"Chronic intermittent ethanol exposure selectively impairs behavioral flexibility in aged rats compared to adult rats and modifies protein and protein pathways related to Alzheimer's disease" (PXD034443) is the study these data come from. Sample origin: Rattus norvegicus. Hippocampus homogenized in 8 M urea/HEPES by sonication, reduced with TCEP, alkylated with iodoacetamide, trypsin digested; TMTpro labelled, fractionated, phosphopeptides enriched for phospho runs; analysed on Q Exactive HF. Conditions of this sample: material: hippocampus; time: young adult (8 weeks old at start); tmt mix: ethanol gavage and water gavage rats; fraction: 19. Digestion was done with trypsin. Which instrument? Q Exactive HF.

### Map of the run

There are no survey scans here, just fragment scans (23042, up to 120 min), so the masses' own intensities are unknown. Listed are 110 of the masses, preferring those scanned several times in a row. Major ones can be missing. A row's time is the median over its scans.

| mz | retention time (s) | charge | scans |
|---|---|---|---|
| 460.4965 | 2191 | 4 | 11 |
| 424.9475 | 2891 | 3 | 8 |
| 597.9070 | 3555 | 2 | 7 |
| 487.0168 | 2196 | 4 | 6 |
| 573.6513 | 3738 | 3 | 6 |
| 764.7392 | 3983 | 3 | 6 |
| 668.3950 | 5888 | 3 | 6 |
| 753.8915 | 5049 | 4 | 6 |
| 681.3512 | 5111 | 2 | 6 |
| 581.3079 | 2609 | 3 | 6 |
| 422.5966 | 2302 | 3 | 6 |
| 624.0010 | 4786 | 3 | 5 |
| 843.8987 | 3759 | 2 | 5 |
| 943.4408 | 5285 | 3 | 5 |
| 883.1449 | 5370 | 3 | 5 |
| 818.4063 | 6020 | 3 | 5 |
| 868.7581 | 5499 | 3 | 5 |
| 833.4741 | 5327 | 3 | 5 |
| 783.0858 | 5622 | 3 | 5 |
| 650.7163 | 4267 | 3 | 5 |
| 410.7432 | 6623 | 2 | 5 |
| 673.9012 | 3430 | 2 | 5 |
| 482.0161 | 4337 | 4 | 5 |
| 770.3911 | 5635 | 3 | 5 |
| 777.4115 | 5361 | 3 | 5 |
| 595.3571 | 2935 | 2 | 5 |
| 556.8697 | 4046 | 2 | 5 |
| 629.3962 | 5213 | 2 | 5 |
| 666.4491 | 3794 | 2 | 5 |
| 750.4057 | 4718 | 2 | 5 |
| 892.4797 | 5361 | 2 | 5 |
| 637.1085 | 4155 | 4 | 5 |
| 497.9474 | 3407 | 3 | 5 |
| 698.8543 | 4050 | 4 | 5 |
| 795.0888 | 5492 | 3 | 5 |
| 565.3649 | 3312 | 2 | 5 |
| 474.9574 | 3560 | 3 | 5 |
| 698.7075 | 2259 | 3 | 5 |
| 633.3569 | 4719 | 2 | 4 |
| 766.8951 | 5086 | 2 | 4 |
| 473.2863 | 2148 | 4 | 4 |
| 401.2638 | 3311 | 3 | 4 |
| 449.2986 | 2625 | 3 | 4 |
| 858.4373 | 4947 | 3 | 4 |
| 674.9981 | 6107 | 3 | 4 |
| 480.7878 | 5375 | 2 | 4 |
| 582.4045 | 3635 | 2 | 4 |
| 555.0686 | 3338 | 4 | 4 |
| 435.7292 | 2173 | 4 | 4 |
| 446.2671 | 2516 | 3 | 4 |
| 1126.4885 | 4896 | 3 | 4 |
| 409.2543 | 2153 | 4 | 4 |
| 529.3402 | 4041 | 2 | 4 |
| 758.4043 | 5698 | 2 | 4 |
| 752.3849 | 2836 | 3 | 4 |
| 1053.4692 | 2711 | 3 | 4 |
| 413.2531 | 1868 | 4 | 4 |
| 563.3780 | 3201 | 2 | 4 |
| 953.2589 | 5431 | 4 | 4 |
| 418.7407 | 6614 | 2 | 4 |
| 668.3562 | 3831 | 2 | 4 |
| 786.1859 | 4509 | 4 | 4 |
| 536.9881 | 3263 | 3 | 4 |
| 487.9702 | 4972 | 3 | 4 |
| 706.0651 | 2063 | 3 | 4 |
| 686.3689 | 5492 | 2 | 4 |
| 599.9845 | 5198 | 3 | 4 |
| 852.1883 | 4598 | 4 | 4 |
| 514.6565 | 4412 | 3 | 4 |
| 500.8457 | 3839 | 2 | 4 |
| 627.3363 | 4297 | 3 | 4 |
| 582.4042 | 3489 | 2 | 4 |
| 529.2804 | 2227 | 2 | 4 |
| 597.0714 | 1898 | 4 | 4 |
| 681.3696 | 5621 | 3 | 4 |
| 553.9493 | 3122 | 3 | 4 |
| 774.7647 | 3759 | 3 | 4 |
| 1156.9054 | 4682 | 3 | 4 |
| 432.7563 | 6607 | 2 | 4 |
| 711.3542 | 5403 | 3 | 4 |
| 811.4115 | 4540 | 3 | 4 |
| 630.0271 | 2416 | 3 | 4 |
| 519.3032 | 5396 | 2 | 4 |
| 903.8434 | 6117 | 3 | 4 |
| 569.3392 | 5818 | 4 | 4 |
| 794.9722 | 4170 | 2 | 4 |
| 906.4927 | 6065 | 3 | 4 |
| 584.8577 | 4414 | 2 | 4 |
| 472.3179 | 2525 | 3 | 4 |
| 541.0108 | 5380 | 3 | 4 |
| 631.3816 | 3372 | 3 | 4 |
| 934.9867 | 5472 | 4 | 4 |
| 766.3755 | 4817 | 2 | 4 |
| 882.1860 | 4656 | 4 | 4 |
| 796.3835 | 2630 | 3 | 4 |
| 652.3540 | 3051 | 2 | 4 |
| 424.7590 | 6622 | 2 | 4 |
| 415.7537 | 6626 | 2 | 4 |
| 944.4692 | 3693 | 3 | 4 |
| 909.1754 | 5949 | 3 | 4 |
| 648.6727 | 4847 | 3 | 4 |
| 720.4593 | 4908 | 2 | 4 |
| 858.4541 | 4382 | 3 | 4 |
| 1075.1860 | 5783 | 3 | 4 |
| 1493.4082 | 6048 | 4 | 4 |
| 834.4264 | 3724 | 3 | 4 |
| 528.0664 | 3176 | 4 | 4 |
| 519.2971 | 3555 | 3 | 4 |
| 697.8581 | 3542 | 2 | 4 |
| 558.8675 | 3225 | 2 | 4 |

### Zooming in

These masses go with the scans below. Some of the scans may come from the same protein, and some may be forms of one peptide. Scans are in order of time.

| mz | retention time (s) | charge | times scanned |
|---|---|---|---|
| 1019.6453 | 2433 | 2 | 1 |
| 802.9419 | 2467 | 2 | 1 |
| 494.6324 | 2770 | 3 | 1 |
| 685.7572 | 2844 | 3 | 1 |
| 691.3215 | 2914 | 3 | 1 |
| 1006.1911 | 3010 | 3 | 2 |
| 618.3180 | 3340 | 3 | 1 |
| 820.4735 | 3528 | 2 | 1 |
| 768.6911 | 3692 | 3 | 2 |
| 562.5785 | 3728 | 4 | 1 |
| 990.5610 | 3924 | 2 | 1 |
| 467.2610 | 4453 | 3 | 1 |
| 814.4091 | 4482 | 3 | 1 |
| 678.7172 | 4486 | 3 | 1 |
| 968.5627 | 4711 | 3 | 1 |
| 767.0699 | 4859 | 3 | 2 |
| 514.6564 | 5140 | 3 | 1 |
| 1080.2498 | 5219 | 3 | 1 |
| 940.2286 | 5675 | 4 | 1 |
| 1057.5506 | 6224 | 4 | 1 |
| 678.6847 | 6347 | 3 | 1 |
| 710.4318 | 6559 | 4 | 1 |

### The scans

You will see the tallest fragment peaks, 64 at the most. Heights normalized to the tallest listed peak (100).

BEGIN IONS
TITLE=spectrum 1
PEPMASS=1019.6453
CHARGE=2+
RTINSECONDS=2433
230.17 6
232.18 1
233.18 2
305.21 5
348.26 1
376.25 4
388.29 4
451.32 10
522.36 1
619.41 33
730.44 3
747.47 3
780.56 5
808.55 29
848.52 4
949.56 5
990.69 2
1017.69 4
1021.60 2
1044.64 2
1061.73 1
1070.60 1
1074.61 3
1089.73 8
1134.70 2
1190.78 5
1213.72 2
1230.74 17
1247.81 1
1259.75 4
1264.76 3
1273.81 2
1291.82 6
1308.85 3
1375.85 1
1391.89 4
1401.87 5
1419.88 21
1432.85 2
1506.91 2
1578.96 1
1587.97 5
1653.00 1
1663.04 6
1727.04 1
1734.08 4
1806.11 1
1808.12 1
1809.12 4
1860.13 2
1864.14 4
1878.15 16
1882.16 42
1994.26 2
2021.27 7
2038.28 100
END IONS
What each peak is:
mz,ion
451.32,y1 +K(+304.21)
522.36,y2 +A
619.41,y3 +P
747.47,y4 +Q
848.52,y5 +T
949.56,y6 +T
1230.74,y9 +PLA
1663.04,y10 +K(+304.21)
376.25,b1 +(+304.21)-A
808.55,b2 +K(+304.21)
1089.73,b5 +PLA
1190.78,b6 +T
1291.82,b7 +T
1419.88,b8 +Q
1587.97,b10 +PA
730.44,y4-17
1273.81,b7-18
1401.87,b8-18
348.26,a1
780.56,a2
1061.73,a5
1391.89,a8
2038.28,p
305.21,intact tag
What it could be:
#1 (+304.21)-AK(+304.21)PLATTQPAK(+304.21) (high, 99%)

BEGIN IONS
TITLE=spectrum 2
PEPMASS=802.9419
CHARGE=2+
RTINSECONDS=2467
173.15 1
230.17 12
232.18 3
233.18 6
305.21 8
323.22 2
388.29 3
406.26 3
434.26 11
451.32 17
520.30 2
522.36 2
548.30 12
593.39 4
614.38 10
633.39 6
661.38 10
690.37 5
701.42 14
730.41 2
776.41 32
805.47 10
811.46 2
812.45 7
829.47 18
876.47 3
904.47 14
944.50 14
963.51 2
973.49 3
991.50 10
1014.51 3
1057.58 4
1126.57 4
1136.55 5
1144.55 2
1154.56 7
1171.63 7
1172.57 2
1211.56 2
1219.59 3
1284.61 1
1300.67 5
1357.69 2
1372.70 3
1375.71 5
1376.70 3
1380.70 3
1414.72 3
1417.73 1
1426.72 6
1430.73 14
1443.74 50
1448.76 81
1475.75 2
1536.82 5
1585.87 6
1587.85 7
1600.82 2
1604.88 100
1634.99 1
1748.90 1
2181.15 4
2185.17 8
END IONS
What each peak is:
mz,ion
451.32,y1 +K(+304.21)
614.38,y2 +Y
701.42,y3 +S
829.47,y4 +Q
944.50,y5 +D
1057.58,y6 +I
1171.63,y7 +N
434.26,b1 +(+304.21)-E
548.30,b2 +N
661.38,b3 +I
776.41,b4 +D
904.47,b5 +Q
991.50,b6 +S
1154.56,b7 +Y
811.46,y4-18
812.45,y4-17
973.49,b6-18
1136.55,b7-18
406.26,a1
520.30,a2
633.39,a3
876.47,a5
963.51,a6
1126.57,a7
1604.88,p
305.21,intact tag
What it could be:
#1 (+304.21)-ENIDQSYK(+304.21) (high, 99%)

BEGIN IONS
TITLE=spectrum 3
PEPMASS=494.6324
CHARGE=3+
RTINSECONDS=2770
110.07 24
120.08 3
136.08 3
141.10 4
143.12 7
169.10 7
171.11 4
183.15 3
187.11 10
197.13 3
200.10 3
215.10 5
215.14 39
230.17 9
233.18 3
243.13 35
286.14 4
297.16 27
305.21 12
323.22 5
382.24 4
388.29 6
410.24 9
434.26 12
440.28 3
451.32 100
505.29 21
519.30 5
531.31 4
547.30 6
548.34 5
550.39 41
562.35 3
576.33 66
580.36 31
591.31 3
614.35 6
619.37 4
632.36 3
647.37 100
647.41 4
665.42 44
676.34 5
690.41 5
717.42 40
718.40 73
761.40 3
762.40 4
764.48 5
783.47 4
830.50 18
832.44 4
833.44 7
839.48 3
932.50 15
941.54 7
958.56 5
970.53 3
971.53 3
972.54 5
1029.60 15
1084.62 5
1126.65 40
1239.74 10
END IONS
What each peak is:
mz,ion
451.32,y1 +K(+304.21)
550.39,y2 +V
665.42,y3 +D
764.48,y4 +V
434.26,b1 +(+304.21)-E
505.29,b2 +A
576.33,b3 +A
647.37,b4 +A
718.40,b5 +A
932.50,b7 +VD
647.41,y3-18
548.34,a3
619.37,a4
690.41,a5
143.12,int AV-28
171.11,int AV
187.11,int VD-28
215.10,int VD
286.14,int AVD
305.21,intact tag
What it could be:
#1 (+304.21)-EAAAAVDVK(+304.21) (high, 99%)

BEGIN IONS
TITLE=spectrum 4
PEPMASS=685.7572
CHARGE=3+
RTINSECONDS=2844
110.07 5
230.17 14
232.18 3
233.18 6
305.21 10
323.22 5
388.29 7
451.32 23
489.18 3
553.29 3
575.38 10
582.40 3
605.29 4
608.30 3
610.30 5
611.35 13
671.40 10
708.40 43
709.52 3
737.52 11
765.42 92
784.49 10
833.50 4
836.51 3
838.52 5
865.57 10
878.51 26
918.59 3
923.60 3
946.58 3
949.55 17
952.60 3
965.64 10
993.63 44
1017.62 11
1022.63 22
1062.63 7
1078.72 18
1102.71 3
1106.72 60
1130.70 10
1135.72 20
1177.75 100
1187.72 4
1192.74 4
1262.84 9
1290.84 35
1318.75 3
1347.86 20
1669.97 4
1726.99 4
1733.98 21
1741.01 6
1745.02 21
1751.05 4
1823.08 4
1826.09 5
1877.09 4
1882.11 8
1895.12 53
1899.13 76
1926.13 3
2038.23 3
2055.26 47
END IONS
What each peak is:
mz,ion
451.32,y1 +K(+304.21)
611.35,y2 +C(+57.02)
708.40,y3 +P
765.42,y4 +G
878.51,y5 +I
949.55,y6 +A
1062.63,y7 +L
1318.75,y9 +QQ
737.52,b1 +(+304.21)-K(+304.21)
865.57,b2 +Q
993.63,b3 +Q
1106.72,b4 +L
1177.75,b5 +A
1290.84,b6 +I
1347.86,b7 +G
709.52,a1
965.64,a3
1078.72,a4
1262.84,a6
2055.26,p
305.21,intact tag
What it could be:
#1 (+304.21)-K(+304.21)QQLAIGPC(+57.02)K(+304.21) (high, 99%)

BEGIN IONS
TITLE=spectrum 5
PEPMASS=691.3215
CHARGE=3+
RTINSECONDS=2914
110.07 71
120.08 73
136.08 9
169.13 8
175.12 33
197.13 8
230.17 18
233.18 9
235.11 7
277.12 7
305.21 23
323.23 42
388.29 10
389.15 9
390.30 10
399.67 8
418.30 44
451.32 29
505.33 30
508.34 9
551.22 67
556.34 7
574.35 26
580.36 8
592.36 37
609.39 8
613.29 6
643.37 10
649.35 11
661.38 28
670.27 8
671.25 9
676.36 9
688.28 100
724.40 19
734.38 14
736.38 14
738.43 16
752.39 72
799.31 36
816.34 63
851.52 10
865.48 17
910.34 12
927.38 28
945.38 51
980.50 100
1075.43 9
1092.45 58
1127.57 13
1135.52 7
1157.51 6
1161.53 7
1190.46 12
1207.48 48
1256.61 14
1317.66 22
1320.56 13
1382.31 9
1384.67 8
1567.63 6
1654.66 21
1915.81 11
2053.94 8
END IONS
What each peak is:
mz,ion
175.12,y1 +R
551.22,y4 +SC(+57.02)E
688.28,y5 +H
816.34,y6 +Q
945.38,y7 +E
1092.45,y8 +F
1207.48,y9 +D
1320.56,y10 +L
1567.63,y12 +SC(+57.02)
1654.66,y13 +S
418.30,b1 +(+304.21)-I
505.33,b2 +S
592.36,b3 +S
752.39,b4 +C(+57.02)
865.48,b5 +L
980.50,b6 +D
1127.57,b7 +F
1256.61,b8 +E
1384.67,b9 +Q
670.27,y5-18
671.25,y5-17
799.31,y6-17
399.67,y6-18^2
927.38,y7-18
1075.43,y8-17
1190.46,y9-17
574.35,b3-18
734.38,b4-18
390.30,a1
724.40,a4
277.12,int FE
389.15,int C(+57.02)LD
110.07,Imm-H
120.08,Imm-F
305.21,intact tag
What it could be:
#1 (+304.21)-ISSC(+57.02)LDFEQHSC(+57.02)ER (high, 99%)

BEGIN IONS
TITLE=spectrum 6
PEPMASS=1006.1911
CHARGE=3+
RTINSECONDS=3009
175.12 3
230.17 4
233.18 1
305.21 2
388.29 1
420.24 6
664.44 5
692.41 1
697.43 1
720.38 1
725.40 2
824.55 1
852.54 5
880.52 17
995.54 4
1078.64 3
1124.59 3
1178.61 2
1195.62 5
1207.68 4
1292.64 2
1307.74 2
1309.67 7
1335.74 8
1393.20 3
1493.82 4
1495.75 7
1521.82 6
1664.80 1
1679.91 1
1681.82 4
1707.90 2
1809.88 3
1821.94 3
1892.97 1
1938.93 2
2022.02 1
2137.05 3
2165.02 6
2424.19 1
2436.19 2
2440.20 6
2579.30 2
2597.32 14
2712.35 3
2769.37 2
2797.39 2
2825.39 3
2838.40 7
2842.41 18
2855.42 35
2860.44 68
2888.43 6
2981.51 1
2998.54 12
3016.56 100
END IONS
What each peak is:
mz,ion
175.12,y1 +R
664.44,y3 +GK(+304.21)
880.52,y5 +SE
995.54,y6 +D
1124.59,y7 +E
1195.62,y8 +A
1309.67,y9 +N
1495.75,y10 +W
1681.82,y11 +W
1809.88,y12 +Q
1938.93,y13 +E
2165.02,y15 +PE
2597.32,y16 +K(+304.21)
420.24,b1 +(+304.21)-D
852.54,b2 +K(+304.21)
1078.64,b4 +PE
1207.68,b5 +E
1335.74,b6 +Q
1521.82,b7 +W
1707.90,b8 +W
1821.94,b9 +N
1892.97,b10 +A
2022.02,b11 +E
2137.05,b12 +D
1178.61,y8-17
1292.64,y9-17
1664.80,y11-17
2579.30,y16-18
824.55,a2
1307.74,a6
1493.82,a7
1679.91,a8
3016.56,p
305.21,intact tag
What it could be:
#1 (+304.21)-DK(+304.21)PEEQWWNAEDSEGK(+304.21)R (high, 99%)

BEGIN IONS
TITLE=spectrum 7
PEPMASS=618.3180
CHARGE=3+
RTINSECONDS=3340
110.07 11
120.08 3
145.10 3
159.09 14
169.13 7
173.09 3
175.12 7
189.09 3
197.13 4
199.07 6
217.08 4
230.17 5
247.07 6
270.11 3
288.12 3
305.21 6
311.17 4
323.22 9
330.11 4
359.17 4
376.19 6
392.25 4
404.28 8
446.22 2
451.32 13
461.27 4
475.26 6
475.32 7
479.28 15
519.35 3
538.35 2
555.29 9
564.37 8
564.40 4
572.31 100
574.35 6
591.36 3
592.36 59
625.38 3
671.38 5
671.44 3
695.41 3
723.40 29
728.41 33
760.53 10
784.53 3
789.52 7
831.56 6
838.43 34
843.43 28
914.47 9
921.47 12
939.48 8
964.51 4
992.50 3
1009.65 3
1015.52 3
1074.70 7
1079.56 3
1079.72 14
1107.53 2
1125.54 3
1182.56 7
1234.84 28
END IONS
What each peak is:
mz,ion
175.12,y1 +R
376.19,y3 +NS
475.26,y4 +V
572.31,y5 +P
671.38,y6 +V
728.41,y7 +G
843.43,y8 +D
914.47,y9 +A
1015.52,y10 +T
392.25,b1 +(+304.21)-S
479.28,b2 +S
592.36,b3 +L
723.40,b4 +M
838.43,b5 +D
939.48,b6 +T
1125.54,b8 +AD
1182.56,b9 +G
359.17,y3-17
555.29,y5-17
461.27,b2-18
574.35,b3-18
921.47,b6-18
992.50,b7-18
1107.53,b8-18
564.37,a3
695.41,a4
145.10,int TA-28
169.13,int VP-28
173.09,int TA
189.09,int DT-28
197.13,int VP
199.07,int DT-18
217.08,int DT
247.07,int MD
270.11,int DTA-18
288.12,int DTA
311.17,int PVN
305.21,intact tag
What it could be:
#1 (+304.21)-SSLMDTADGVPVNSR (high, 99%)

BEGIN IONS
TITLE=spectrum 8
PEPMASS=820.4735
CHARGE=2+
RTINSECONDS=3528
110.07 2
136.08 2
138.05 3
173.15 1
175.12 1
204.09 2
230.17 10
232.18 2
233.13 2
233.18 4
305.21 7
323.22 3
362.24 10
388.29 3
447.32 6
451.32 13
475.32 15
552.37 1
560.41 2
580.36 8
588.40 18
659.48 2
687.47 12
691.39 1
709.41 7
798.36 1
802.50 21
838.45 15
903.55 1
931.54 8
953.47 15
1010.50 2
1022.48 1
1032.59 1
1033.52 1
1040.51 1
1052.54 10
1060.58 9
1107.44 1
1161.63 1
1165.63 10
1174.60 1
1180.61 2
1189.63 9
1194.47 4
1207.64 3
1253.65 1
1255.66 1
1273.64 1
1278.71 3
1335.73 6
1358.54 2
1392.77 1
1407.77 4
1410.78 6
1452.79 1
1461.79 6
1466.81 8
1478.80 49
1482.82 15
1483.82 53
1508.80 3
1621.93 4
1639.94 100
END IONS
What each peak is:
mz,ion
451.32,y1 +K(+304.21)
580.36,y2 +E
709.41,y3 +E
838.45,y4 +E
953.47,y5 +D
1052.54,y6 +V
1165.63,y7 +L
1278.71,y8 +I
362.24,b1 +(+304.21)-G
475.32,b2 +I
588.40,b3 +L
687.47,b4 +V
802.50,b5 +D
931.54,b6 +E
1060.58,b7 +E
1189.63,b8 +E
691.39,y3-18
447.32,a2
560.41,a3
659.48,a4
903.55,a6
1032.59,a7
1161.63,a8
1639.94,p
305.21,intact tag
What it could be:
#1 (+304.21)-GILVDEEEK(+304.21) (high, 99%)

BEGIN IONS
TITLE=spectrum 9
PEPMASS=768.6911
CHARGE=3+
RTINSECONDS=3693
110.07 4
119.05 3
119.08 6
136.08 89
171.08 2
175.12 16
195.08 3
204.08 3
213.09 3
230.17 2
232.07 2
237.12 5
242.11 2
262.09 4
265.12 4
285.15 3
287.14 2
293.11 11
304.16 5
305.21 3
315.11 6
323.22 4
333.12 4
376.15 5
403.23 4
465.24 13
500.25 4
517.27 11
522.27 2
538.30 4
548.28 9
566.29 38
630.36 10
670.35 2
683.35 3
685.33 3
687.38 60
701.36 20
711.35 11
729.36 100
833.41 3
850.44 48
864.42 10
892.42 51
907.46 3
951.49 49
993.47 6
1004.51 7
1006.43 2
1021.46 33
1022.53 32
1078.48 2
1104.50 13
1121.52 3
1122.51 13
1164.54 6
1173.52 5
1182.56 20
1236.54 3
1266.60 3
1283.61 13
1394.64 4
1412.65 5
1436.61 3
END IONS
What each peak is:
mz,ion
175.12,y1 +R
304.16,y2 +E
403.23,y3 +V
517.27,y4 +N
630.36,y5 +L
687.38,y6 +G
850.44,y7 +Y
951.49,y8 +T
1022.53,y9 +A
1182.56,y10 +C(+57.02)
1283.61,y11 +T
1412.65,y12 +E
465.24,b1 +(+304.21)-C(+57.02)
566.29,b2 +T
729.36,b3 +Y
892.42,b4 +Y
1021.46,b5 +E
1122.51,b6 +T
287.14,y2-17
500.25,y4-17
670.35,y6-17
833.41,y7-17
1004.51,y9-18
1164.54,y10-18
1394.64,y12-18
548.28,b2-18
711.35,b3-18
1104.50,b6-18
1436.61,b9-18
538.30,a2
701.36,a3
864.42,a4
993.47,a5
204.08,int C(+57.02)A-28
232.07,int C(+57.02)A
237.12,int TY-28
262.09,int TC(+57.02)
265.12,int TY
285.15,int GLN
293.11,int YE
315.11,int TC(+57.02)A-18
333.12,int TC(+57.02)A
136.08,Imm-Y
305.21,intact tag
What it could be:
#1 (+304.21)-C(+57.02)TYYETC(+57.02)ATYGLNVER (high, 99%)

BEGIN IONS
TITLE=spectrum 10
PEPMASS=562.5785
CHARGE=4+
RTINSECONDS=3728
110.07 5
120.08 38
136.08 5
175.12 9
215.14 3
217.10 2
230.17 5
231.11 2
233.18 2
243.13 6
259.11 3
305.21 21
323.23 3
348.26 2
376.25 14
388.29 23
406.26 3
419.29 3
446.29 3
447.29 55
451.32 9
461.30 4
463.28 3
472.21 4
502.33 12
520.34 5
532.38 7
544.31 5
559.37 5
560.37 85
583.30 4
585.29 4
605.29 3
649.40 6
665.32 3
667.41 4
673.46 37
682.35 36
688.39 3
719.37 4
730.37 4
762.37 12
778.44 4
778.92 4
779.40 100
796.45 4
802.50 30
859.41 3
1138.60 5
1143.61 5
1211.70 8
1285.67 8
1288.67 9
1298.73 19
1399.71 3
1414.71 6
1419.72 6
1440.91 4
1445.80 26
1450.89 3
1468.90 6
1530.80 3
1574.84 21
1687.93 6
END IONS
What each peak is:
mz,ion
175.12,y1 +R
472.21,y3 +C(+57.02)H
585.29,y4 +L
682.35,y5 +P
779.40,y6 +P
1211.70,y7 +K(+304.21)
1298.73,y8 +S
1445.80,y9 +F
1574.84,y10 +E
1687.93,y11 +L
376.25,b1 +(+304.21)-A
447.29,b2 +A
560.37,b3 +I
673.46,b4 +L
802.50,b5 +E
1468.90,b8 +FSK(+304.21)
665.32,y5-17
762.37,y6-17
778.92,y10-18^2
1450.89,b8-18
348.26,a1
419.29,a2
532.38,a3
1440.91,a8
215.14,int LE-28
243.13,int LE
502.33,int SK(+304.21)-18
520.34,int SK(+304.21)
605.29,int PPLC(+57.02)H
649.40,int FSK(+304.21)-18
667.41,int FSK(+304.21)
796.45,int EFSK(+304.21)
110.07,Imm-H
120.08,Imm-F
305.21,intact tag
What it could be:
#1 (+304.21)-AAILEFSK(+304.21)PPLC(+57.02)HR (high, 99%)

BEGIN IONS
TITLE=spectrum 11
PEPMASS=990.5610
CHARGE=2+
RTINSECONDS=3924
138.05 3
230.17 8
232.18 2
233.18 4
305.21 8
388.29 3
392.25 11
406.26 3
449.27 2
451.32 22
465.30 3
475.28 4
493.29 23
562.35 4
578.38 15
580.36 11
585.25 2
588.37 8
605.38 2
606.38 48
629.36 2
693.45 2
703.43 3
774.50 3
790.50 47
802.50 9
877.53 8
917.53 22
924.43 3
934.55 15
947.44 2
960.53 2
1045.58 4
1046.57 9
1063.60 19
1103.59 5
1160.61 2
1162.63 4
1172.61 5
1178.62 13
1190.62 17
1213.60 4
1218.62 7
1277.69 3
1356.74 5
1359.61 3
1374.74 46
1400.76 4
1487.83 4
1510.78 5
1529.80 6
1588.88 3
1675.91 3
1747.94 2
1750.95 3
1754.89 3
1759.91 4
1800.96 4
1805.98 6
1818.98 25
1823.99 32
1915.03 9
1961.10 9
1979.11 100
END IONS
What each peak is:
mz,ion
451.32,y1 +K(+304.21)
580.36,y2 +E
693.45,y3 +L
790.50,y4 +P
877.53,y5 +S
934.55,y6 +G
1063.60,y7 +E
1178.62,y8 +D
1277.69,y9 +V
1374.74,y10 +P
1487.83,y11 +L
1588.88,y12 +T
392.25,b1 +(+304.21)-S
493.29,b2 +T
606.38,b3 +L
703.43,b4 +P
802.50,b5 +V
917.53,b6 +D
1046.57,b7 +E
1103.59,b8 +G
1190.62,b9 +S
1400.76,b11 +PL
1529.80,b12 +E
562.35,y2-18
1045.58,y7-18
1160.61,y8-18
1356.74,y10-18
475.28,b2-18
588.37,b3-18
1172.61,b9-18
465.30,a2
578.38,a3
774.50,a5
1162.63,a9
585.25,int PVDEGS
305.21,intact tag
What it could be:
#1 (+304.21)-STLPVDEGSPLEK(+304.21) (high, 99%)

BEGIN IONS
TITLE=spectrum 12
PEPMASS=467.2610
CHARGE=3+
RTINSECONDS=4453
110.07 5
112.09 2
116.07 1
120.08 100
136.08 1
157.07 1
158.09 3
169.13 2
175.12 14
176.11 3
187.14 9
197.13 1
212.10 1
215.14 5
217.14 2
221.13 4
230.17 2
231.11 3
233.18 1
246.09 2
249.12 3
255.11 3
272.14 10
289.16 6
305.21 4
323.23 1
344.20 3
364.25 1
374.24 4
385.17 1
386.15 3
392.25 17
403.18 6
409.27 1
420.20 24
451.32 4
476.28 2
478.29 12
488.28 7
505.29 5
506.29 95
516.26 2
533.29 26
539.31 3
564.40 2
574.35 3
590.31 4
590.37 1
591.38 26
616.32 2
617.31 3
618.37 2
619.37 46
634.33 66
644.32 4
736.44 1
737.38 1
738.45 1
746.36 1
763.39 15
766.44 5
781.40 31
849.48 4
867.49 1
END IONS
What each peak is:
mz,ion
175.12,y1 +R
289.16,y2 +N
420.20,y3 +M
533.29,y4 +L
634.33,y5 +T
781.40,y6 +F
392.25,b1 +(+304.21)-S
506.29,b2 +N
619.37,b3 +I
766.44,b4 +F
867.49,b5 +T
158.09,y1-17
272.14,y2-17
403.18,y3-17
516.26,y4-17
616.32,y5-18
617.31,y5-17
763.39,y6-18
488.28,b2-18
849.48,b5-18
364.25,a1
478.29,a2
591.38,a3
738.45,a4
187.14,int TL-28
197.13,int TL-18
215.14,int TL
221.13,int FT-28
231.11,int FT-18
246.09,int MN
249.12,int FT
112.09,Imm-R-17
120.08,Imm-F
305.21,intact tag
What it could be:
#1 (+304.21)-SNIFTLMNR (high, 99%)

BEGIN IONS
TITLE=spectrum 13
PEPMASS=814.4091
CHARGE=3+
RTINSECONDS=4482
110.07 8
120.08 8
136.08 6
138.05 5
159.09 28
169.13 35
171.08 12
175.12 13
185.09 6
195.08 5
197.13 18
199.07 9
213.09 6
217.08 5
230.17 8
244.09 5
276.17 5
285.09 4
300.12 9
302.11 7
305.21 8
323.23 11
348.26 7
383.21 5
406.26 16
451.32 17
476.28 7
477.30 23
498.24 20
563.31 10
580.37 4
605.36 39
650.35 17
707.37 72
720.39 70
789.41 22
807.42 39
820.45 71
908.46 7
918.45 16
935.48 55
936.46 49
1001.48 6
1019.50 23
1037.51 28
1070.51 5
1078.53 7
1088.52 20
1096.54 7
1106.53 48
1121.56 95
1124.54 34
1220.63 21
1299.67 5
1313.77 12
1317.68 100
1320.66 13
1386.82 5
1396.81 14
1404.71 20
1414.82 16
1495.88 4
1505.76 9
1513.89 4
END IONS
What each peak is:
mz,ion
175.12,y1 +R
276.17,y2 +T
476.28,y4 +SL
563.31,y5 +S
650.35,y6 +S
707.37,y7 +G
820.45,y8 +L
935.48,y9 +D
1121.56,y10 +W
1220.63,y11 +V
1317.68,y12 +P
1404.71,y13 +S
1505.76,y14 +T
406.26,b1 +(+304.21)-T
477.30,b2 +A
605.36,b3 +Q
720.39,b4 +D
807.42,b5 +S
936.46,b6 +E
1037.51,b7 +T
1124.54,b8 +S
1320.66,b10 +PV
1299.67,y12-18
789.41,b5-18
918.45,b6-18
1019.50,b7-18
1106.53,b8-18
908.46,a6
1096.54,a8
169.13,int PV-28
185.09,int SP
197.13,int PV
199.07,int SE-18
217.08,int SE
244.09,int QD
302.11,int WD
383.21,int PVW
498.24,int PVWD
159.09,Imm-W
305.21,intact tag
What it could be:
#1 (+304.21)-TAQDSETSPVWDLGSSSLTR (high, 99%)

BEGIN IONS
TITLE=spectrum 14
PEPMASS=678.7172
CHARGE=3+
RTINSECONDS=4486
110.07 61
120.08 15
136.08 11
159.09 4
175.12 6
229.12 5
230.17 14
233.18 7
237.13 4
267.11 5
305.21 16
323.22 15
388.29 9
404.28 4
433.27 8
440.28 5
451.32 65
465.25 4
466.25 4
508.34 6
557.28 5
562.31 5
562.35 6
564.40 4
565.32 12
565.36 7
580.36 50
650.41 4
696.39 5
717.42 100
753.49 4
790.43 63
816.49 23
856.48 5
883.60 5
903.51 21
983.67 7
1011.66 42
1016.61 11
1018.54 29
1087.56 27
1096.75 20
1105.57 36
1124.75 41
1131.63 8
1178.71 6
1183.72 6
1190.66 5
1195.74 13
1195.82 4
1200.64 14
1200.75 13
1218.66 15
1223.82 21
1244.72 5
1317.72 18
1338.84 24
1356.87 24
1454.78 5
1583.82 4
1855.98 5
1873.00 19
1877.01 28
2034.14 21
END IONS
What each peak is:
mz,ion
451.32,y1 +K(+304.21)
580.36,y2 +E
717.42,y3 +H
816.49,y4 +V
1016.61,y6 +SL
1131.63,y7 +D
1244.72,y8 +L
433.27,b1 +(+304.21)-Q
562.31,b2 +E
790.43,b4 +DL
903.51,b5 +L
1018.54,b6 +D
1105.57,b7 +S
1218.66,b8 +L
1317.72,b9 +V
1454.78,b10 +H
1583.82,b11 +E
562.35,y2-18
1087.56,b7-18
1200.64,b8-18
1190.66,a8
2034.14,p
229.12,int DL
237.13,int VH
267.11,int HE
110.07,Imm-H
305.21,intact tag
What it could be:
#1 (+304.21)-QEDLLDSLVHEK(+304.21) (high, 99%)

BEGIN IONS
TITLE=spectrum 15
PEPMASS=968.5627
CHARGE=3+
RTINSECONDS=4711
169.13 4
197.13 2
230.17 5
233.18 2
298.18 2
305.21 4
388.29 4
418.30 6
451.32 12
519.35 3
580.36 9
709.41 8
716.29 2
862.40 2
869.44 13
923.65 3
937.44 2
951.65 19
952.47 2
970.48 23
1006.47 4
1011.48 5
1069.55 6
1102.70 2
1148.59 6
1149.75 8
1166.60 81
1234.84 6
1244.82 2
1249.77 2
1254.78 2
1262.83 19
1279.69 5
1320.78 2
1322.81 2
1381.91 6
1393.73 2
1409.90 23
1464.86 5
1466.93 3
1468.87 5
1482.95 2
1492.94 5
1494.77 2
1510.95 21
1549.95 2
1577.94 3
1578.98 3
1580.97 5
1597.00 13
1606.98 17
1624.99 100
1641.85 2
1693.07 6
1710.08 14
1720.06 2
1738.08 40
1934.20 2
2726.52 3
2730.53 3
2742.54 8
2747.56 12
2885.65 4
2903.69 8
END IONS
What each peak is:
mz,ion
451.32,y1 +K(+304.21)
580.36,y2 +E
709.41,y3 +E
869.44,y4 +C(+57.02)
970.48,y5 +T
1069.55,y6 +V
1166.60,y7 +P
1279.69,y8 +I
1393.73,y9 +N
1494.77,y10 +T
1641.85,y11 +F
418.30,b1 +(+304.21)-L
519.35,b2 +T
951.65,b3 +K(+304.21)
1149.75,b5 +PT
1262.83,b6 +L
1409.90,b7 +F
1510.95,b8 +T
1624.99,b9 +N
1738.08,b10 +I
1934.20,b12 +PV
952.47,y5-18
1148.59,y7-18
1244.82,b6-18
1492.94,b8-18
1606.98,b9-18
1720.06,b10-18
923.65,a3
1234.84,a6
1381.91,a7
1482.95,a8
1597.00,a9
1710.08,a10
2903.69,p
169.13,int PV-28
197.13,int PV
298.18,int PVT
716.29,int PVTC(+57.02)EE
305.21,intact tag
What it could be:
#1 (+304.21)-LTK(+304.21)PTLFTNIPVTC(+57.02)EEK(+304.21) (high, 99%)

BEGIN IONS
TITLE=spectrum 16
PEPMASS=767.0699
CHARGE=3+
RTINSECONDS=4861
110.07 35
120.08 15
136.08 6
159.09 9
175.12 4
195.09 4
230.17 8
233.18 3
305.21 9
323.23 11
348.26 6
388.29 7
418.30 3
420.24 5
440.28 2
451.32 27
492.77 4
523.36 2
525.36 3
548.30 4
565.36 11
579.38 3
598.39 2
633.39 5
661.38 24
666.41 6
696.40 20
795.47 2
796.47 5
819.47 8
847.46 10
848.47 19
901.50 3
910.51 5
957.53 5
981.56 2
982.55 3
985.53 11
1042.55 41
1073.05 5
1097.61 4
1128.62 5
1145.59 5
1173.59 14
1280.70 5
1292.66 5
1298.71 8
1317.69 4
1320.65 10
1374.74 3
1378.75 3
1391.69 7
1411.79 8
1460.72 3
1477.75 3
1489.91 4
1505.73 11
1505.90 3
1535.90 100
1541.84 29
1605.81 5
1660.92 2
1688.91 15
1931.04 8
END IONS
What each peak is:
mz,ion
451.32,y1 +K(+304.21)
565.36,y2 +N
696.40,y3 +M
795.47,y4 +V
420.24,b1 +(+304.21)-D
548.30,b3 +AG
661.38,b4 +L
847.46,b5 +W
492.77,b6^2 +H
633.39,a4
819.47,a5
110.07,Imm-H
120.08,Imm-F
159.09,Imm-W
305.21,intact tag
What it could be:
#1 (+304.21)-DAGLWHGMFANVMNK(+304.21) (high, 99%)

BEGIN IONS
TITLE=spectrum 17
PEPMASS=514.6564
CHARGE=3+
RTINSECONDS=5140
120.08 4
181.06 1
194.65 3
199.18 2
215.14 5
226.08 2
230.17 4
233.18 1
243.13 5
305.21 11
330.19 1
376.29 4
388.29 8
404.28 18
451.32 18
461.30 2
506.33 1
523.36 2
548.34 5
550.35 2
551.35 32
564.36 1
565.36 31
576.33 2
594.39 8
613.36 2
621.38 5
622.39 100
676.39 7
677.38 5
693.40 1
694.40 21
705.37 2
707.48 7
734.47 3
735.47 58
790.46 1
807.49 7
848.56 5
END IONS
What each peak is:
mz,ion
451.32,y1 +K(+304.21)
565.36,y2 +N
694.40,y3 +E
807.49,y4 +L
404.28,b1 +(+304.21)-V
551.35,b2 +F
622.39,b3 +A
735.47,b4 +I
848.56,b5 +L
548.34,y2-17
676.39,y3-18
677.38,y3-17
790.46,y4-17
376.29,a1
523.36,a2
594.39,a3
707.48,a4
215.14,int LE-28
243.13,int LE
120.08,Imm-F
305.21,intact tag
What it could be:
#1 (+304.21)-VFAILENK(+304.21) (high, 99%)

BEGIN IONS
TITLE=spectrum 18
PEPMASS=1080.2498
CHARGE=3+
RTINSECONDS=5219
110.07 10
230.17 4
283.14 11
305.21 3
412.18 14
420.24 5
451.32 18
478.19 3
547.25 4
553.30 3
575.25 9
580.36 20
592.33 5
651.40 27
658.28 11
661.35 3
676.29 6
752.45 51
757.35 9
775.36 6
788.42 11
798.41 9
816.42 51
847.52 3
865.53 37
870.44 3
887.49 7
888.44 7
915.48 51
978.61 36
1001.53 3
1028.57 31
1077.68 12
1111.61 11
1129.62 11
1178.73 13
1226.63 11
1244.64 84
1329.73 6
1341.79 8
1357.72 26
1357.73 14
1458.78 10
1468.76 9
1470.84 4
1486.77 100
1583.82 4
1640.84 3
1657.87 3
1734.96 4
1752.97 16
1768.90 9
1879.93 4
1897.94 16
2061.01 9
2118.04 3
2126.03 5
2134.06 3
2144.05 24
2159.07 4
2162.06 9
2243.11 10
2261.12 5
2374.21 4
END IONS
What each peak is:
mz,ion
451.32,y1 +K(+304.21)
580.36,y2 +E
651.40,y3 +A
752.45,y4 +T
865.53,y5 +L
978.61,y6 +L
1077.68,y7 +V
1178.73,y8 +T
1341.79,y9 +Y
1470.84,y10 +E
1752.97,y13 +PGQ
420.24,b1 +(+304.21)-D
592.33,b3 +AT
816.42,b5 +SH
915.48,b6 +V
1028.57,b7 +L
1129.62,b8 +T
1244.64,b9 +D
1357.73,b10 +L
1486.77,b11 +E
1583.82,b12 +P
1640.84,b13 +G
1768.90,b14 +Q
1897.94,b15 +E
2061.01,b16 +Y
2162.06,b17 +T
2261.12,b18 +V
2374.21,b19 +L
847.52,y5-18
1734.96,y13-18
661.35,b4-18
798.41,b5-18
1111.61,b8-18
1226.63,b9-18
1468.76,b11-18
1879.93,b15-18
2144.05,b17-18
2243.11,b18-18
788.42,a5
887.49,a6
1329.73,a10
1458.78,a11
2134.06,a17
283.14,int PGQ
412.18,int EPGQ
478.19,int GQEY
575.25,int PGQEY
676.29,int PGQEYT
110.07,Imm-H
305.21,intact tag
What it could be:
#1 (+304.21)-DATSHVLTDLEPGQEYTVLLTAEK(+304.21) (high, 99%)

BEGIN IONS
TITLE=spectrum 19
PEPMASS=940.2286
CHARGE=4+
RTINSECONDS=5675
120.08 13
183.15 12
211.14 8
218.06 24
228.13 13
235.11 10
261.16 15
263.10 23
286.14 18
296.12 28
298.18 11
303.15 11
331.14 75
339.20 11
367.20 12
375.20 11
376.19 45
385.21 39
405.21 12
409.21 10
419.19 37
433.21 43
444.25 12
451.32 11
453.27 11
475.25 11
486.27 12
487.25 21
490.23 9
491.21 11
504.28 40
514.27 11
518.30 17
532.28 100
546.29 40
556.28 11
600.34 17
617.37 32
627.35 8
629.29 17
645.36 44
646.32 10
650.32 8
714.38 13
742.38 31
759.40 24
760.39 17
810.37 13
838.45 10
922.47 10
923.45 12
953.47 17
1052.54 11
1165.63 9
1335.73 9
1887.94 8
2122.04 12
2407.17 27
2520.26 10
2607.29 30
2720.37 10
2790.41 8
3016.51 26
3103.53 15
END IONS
Against scan 8, this peptide measures about 2117.95 Da heavier. Recurring here: scan 8's y1, y5, y6 and y7.
What each peak is:
mz,ion
451.32,y1 +K(+304.21)
953.47,y5
1052.54,y6 +V
1165.63,y7 +L
1335.73,y9 +GI
1887.94,y13
2122.04,y15 +AY
2407.17,y18 +GEV
2520.26,y19 +L
2607.29,y20 +S
2720.37,y21 +L
218.06,b2 +C(+57.02)G
331.14,b3 +L
838.45,b8
303.15,a3
286.14,int GEV
298.18,int PIS
What it could be:
#1 C(+57.02)GLLPISPEALSLGEVAYHDYHGILVDEEEK(+304.21) (fairly high, 90%)

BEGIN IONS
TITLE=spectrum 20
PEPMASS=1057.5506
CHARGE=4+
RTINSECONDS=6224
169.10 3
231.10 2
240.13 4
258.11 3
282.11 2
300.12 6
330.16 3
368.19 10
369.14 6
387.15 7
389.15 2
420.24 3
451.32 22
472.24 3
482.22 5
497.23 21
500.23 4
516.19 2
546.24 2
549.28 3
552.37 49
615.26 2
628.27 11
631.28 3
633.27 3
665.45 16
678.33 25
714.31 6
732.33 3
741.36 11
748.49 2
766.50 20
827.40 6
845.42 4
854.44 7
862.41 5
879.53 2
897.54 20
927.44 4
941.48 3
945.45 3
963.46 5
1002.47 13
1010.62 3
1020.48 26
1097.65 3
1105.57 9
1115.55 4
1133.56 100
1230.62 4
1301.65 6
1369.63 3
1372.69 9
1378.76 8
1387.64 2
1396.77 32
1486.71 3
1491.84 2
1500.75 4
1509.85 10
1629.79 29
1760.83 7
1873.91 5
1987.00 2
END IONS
What each peak is:
mz,ion
451.32,y1 +K(+304.21)
552.37,y2 +T
665.45,y3 +L
766.50,y4 +T
897.54,y5 +M
1010.62,y6 +I
1097.65,y7 +S
1396.77,y10 +PSD
1509.85,y11 +L
420.24,b1 +(+304.21)-D
549.28,b2 +E
678.33,b3 +E
862.41,b5 +PS
963.46,b6 +T
1020.48,b7 +G
1133.56,b8 +I
1230.62,b9 +P
1301.65,b10 +A
1372.69,b11 +A
1500.75,b12 +Q
1629.79,b13 +E
1760.83,b14 +M
1873.91,b15 +L
1987.00,b16 +L
748.49,y4-18
879.53,y5-18
1378.76,y10-18
1491.84,y11-18
945.45,b6-18
1002.47,b7-18
1115.55,b8-18
1105.57,a8
169.10,int PA
231.10,int ET
240.13,int PAA
258.11,int QE
282.11,int PSD-18
300.12,int PSD
330.16,int TEV
368.19,int PAAQ
387.15,int PSDS
389.15,int QEM
497.23,int PAAQE
500.23,int PSDSI
628.27,int PAAQEM
631.28,int PSDSIM
What it could be:
#1 (+304.21)-DEEPSTGIPAAQEMLLSSETEVVLPSDSIMTLTK(+304.21) (high, 99%)

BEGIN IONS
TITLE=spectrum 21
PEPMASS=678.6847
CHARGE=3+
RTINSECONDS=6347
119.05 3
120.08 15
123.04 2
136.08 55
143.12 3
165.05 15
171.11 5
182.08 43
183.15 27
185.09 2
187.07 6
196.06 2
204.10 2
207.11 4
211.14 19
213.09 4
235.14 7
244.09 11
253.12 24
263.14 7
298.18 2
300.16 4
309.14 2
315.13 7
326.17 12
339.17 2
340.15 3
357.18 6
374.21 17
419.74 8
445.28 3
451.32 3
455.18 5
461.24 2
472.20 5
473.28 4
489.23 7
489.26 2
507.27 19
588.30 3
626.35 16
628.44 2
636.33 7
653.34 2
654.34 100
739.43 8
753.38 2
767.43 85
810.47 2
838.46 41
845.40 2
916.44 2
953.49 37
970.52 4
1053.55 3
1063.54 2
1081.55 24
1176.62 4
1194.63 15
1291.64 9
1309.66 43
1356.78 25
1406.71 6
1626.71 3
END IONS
What each peak is:
mz,ion
182.08,y1 +Y
253.12,y2 +A
507.27,b2 +(+304.21)-DS
654.34,b3 +F
767.43,b4 +L
838.46,b5 +A
953.49,b6 +D
1081.55,b7 +Q
1194.63,b8 +L
1309.66,b9 +D
1406.71,b10 +P
489.26,b2-18
636.33,b3-18
1063.54,b7-18
1176.62,b8-18
1291.64,b9-18
626.35,a3
739.43,a4
810.47,a5
1053.55,a7
143.12,int VA-28
171.11,int VA
183.15,int PI-28
185.09,int DP-28
187.07,int AD
211.14,int PI
213.09,int DP
235.14,int YV-28
244.09,int DQ
263.14,int YV
300.16,int LAD
315.13,int ADQ
326.17,int LDP
357.18,int DQL
374.21,int PIY
472.20,int DQLD
473.28,int PIYV
489.23,int DPIY
120.08,Imm-F
136.08,Imm-Y
What it could be:
#1 (+304.21)-DSFLADQLDPIYVAY (high, 99%)

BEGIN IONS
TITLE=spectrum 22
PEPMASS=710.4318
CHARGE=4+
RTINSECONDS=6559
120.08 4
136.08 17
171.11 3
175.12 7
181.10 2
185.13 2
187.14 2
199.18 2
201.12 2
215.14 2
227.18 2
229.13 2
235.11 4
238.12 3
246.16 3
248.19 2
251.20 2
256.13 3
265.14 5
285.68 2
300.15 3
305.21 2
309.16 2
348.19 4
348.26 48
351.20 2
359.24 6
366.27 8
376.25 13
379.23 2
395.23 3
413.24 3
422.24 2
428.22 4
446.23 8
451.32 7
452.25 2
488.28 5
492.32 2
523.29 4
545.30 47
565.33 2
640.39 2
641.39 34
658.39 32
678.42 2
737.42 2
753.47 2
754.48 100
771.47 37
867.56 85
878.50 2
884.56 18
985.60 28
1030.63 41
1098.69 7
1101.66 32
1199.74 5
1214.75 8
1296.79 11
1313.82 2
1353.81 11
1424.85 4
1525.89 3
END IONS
What each peak is:
mz,ion
175.12,y1 +R
246.16,y2 +A
359.24,y3 +L
488.28,y4 +E
545.30,y5 +G
658.39,y6 +L
771.47,y7 +L
884.56,y8 +I
985.60,y9 +T
1098.69,y10 +L
1199.74,y11 +T
1296.79,y12 +P
1353.81,y13 +G
1424.85,y14 +A
1525.89,y15 +T
376.25,b1 +(+304.21)-A
641.39,b4 +PPA
754.48,b5 +L
867.56,b6 +I
1030.63,b7 +Y
1101.66,b8 +A
1214.75,b9 +L
1313.82,b10 +V
229.13,y2-17
348.26,a1
171.11,int LG
185.13,int AL
187.14,int TL-28
199.18,int LI-28
201.12,int VT
215.14,int TL
227.18,int LI
235.11,int YA
238.12,int GPT-18
256.13,int GPT
300.15,int LGE
348.19,int IYA
379.23,int PPAL
413.24,int PTLT
492.32,int PPALI
136.08,Imm-Y
305.21,intact tag
What it could be:
#1 (+304.21)-APPALIYALVTAGPTLTILLGELAR (high, 99%)

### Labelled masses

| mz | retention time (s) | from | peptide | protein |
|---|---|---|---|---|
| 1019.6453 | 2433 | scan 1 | (+304.21)-AK(+304.21)PLATTQPAK(+304.21) | Map4 |
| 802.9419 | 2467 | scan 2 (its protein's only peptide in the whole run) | (+304.21)-ENIDQSYK(+304.21) | Dhrs7 (rests on one peptide) |
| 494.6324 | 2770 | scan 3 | (+304.21)-EAAAAVDVK(+304.21) | Dip2b |
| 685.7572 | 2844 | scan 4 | (+304.21)-K(+304.21)QQLAIGPC(+57.02)K(+304.21) | Agap3 |
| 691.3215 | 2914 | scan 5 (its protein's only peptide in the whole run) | (+304.21)-ISSC(+57.02)LDFEQHSC(+57.02)ER | Herc2 (rests on one peptide) |
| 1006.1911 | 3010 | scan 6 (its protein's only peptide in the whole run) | (+304.21)-DK(+304.21)PEEQWWNAEDSEGK(+304.21)R | Crk (rests on one peptide) |
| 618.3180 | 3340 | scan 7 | (+304.21)-SSLMDTADGVPVNSR | Dip2b |
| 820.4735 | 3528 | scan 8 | (+304.21)-GILVDEEEK(+304.21) | Add1 |
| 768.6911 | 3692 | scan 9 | (+304.21)-C(+57.02)TYYETC(+57.02)ATYGLNVER | Agap3 |
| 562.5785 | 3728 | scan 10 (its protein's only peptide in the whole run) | (+304.21)-AAILEFSK(+304.21)PPLC(+57.02)HR | Grk3 (rests on one peptide) |
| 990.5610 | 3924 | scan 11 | (+304.21)-STLPVDEGSPLEK(+304.21) | Map4 |
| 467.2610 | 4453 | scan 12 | (+304.21)-SNIFTLMNR | Agap3 |
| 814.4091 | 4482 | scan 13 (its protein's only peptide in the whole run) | (+304.21)-TAQDSETSPVWDLGSSSLTR | Sec16a (rests on one peptide) |
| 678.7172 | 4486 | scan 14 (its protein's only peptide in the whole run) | (+304.21)-QEDLLDSLVHEK(+304.21) | Tmem179 (rests on one peptide) |
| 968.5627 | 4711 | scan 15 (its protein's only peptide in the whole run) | (+304.21)-LTK(+304.21)PTLFTNIPVTC(+57.02)EEK(+304.21) | Trappc13 (rests on one peptide) |
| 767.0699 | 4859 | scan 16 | (+304.21)-DAGLWHGMFANVMNK(+304.21) | Dip2b |
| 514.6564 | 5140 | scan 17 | (+304.21)-VFAILENK(+304.21) | Tnc |
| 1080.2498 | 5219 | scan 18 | (+304.21)-DATSHVLTDLEPGQEYTVLLTAEK(+304.21) | Tnc |
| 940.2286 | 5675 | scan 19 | C(+57.02)GLLPISPEALSLGEVAYHDYHGILVDEEEK(+304.21) | Add1 |
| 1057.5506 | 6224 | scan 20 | (+304.21)-DEEPSTGIPAAQEMLLSSETEVVLPSDSIMTLTK(+304.21) | Map4 |
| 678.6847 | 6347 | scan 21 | (+304.21)-DSFLADQLDPIYVAY | Dip2b |
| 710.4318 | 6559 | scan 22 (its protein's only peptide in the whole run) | (+304.21)-APPALIYALVTAGPTLTILLGELAR | Plppr2 (rests on one peptide) |

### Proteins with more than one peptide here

- Scans 1, 11 and 20: 3 peptides of Microtubule-associated protein 4 (Map4, Q5M7W5). These scans cover residues 400-433, 610-622 and 673-683 of its 1057 residues.
- Scans 3, 7, 16 and 21: 4 peptides of Disco-interacting protein 2 homolog B (Dip2b, A0ABK0M0J6). These scans cover residues 255-269, 561-575, 1159-1167 and 1602-1616 of its 1618 residues.
- Scans 4, 9 and 12: 3 peptides of ArfGAP with GTPase domain, ankyrin repeat and PH domain 3 (Agap3, A0ABK0LL23). These scans cover residues 260-275, 290-299 and 371-379 of its 396 residues.
- Scans 8 and 19: 2 peptides of Alpha-adducin (Add1, Q63028). These scans cover residues 253-283 of its 735 residues.
- Scans 17 and 18: 2 peptides of Tenascin (Tnc, B2LYI9). These scans cover residues 692-699 and 1034-1057 of its 2019 residues.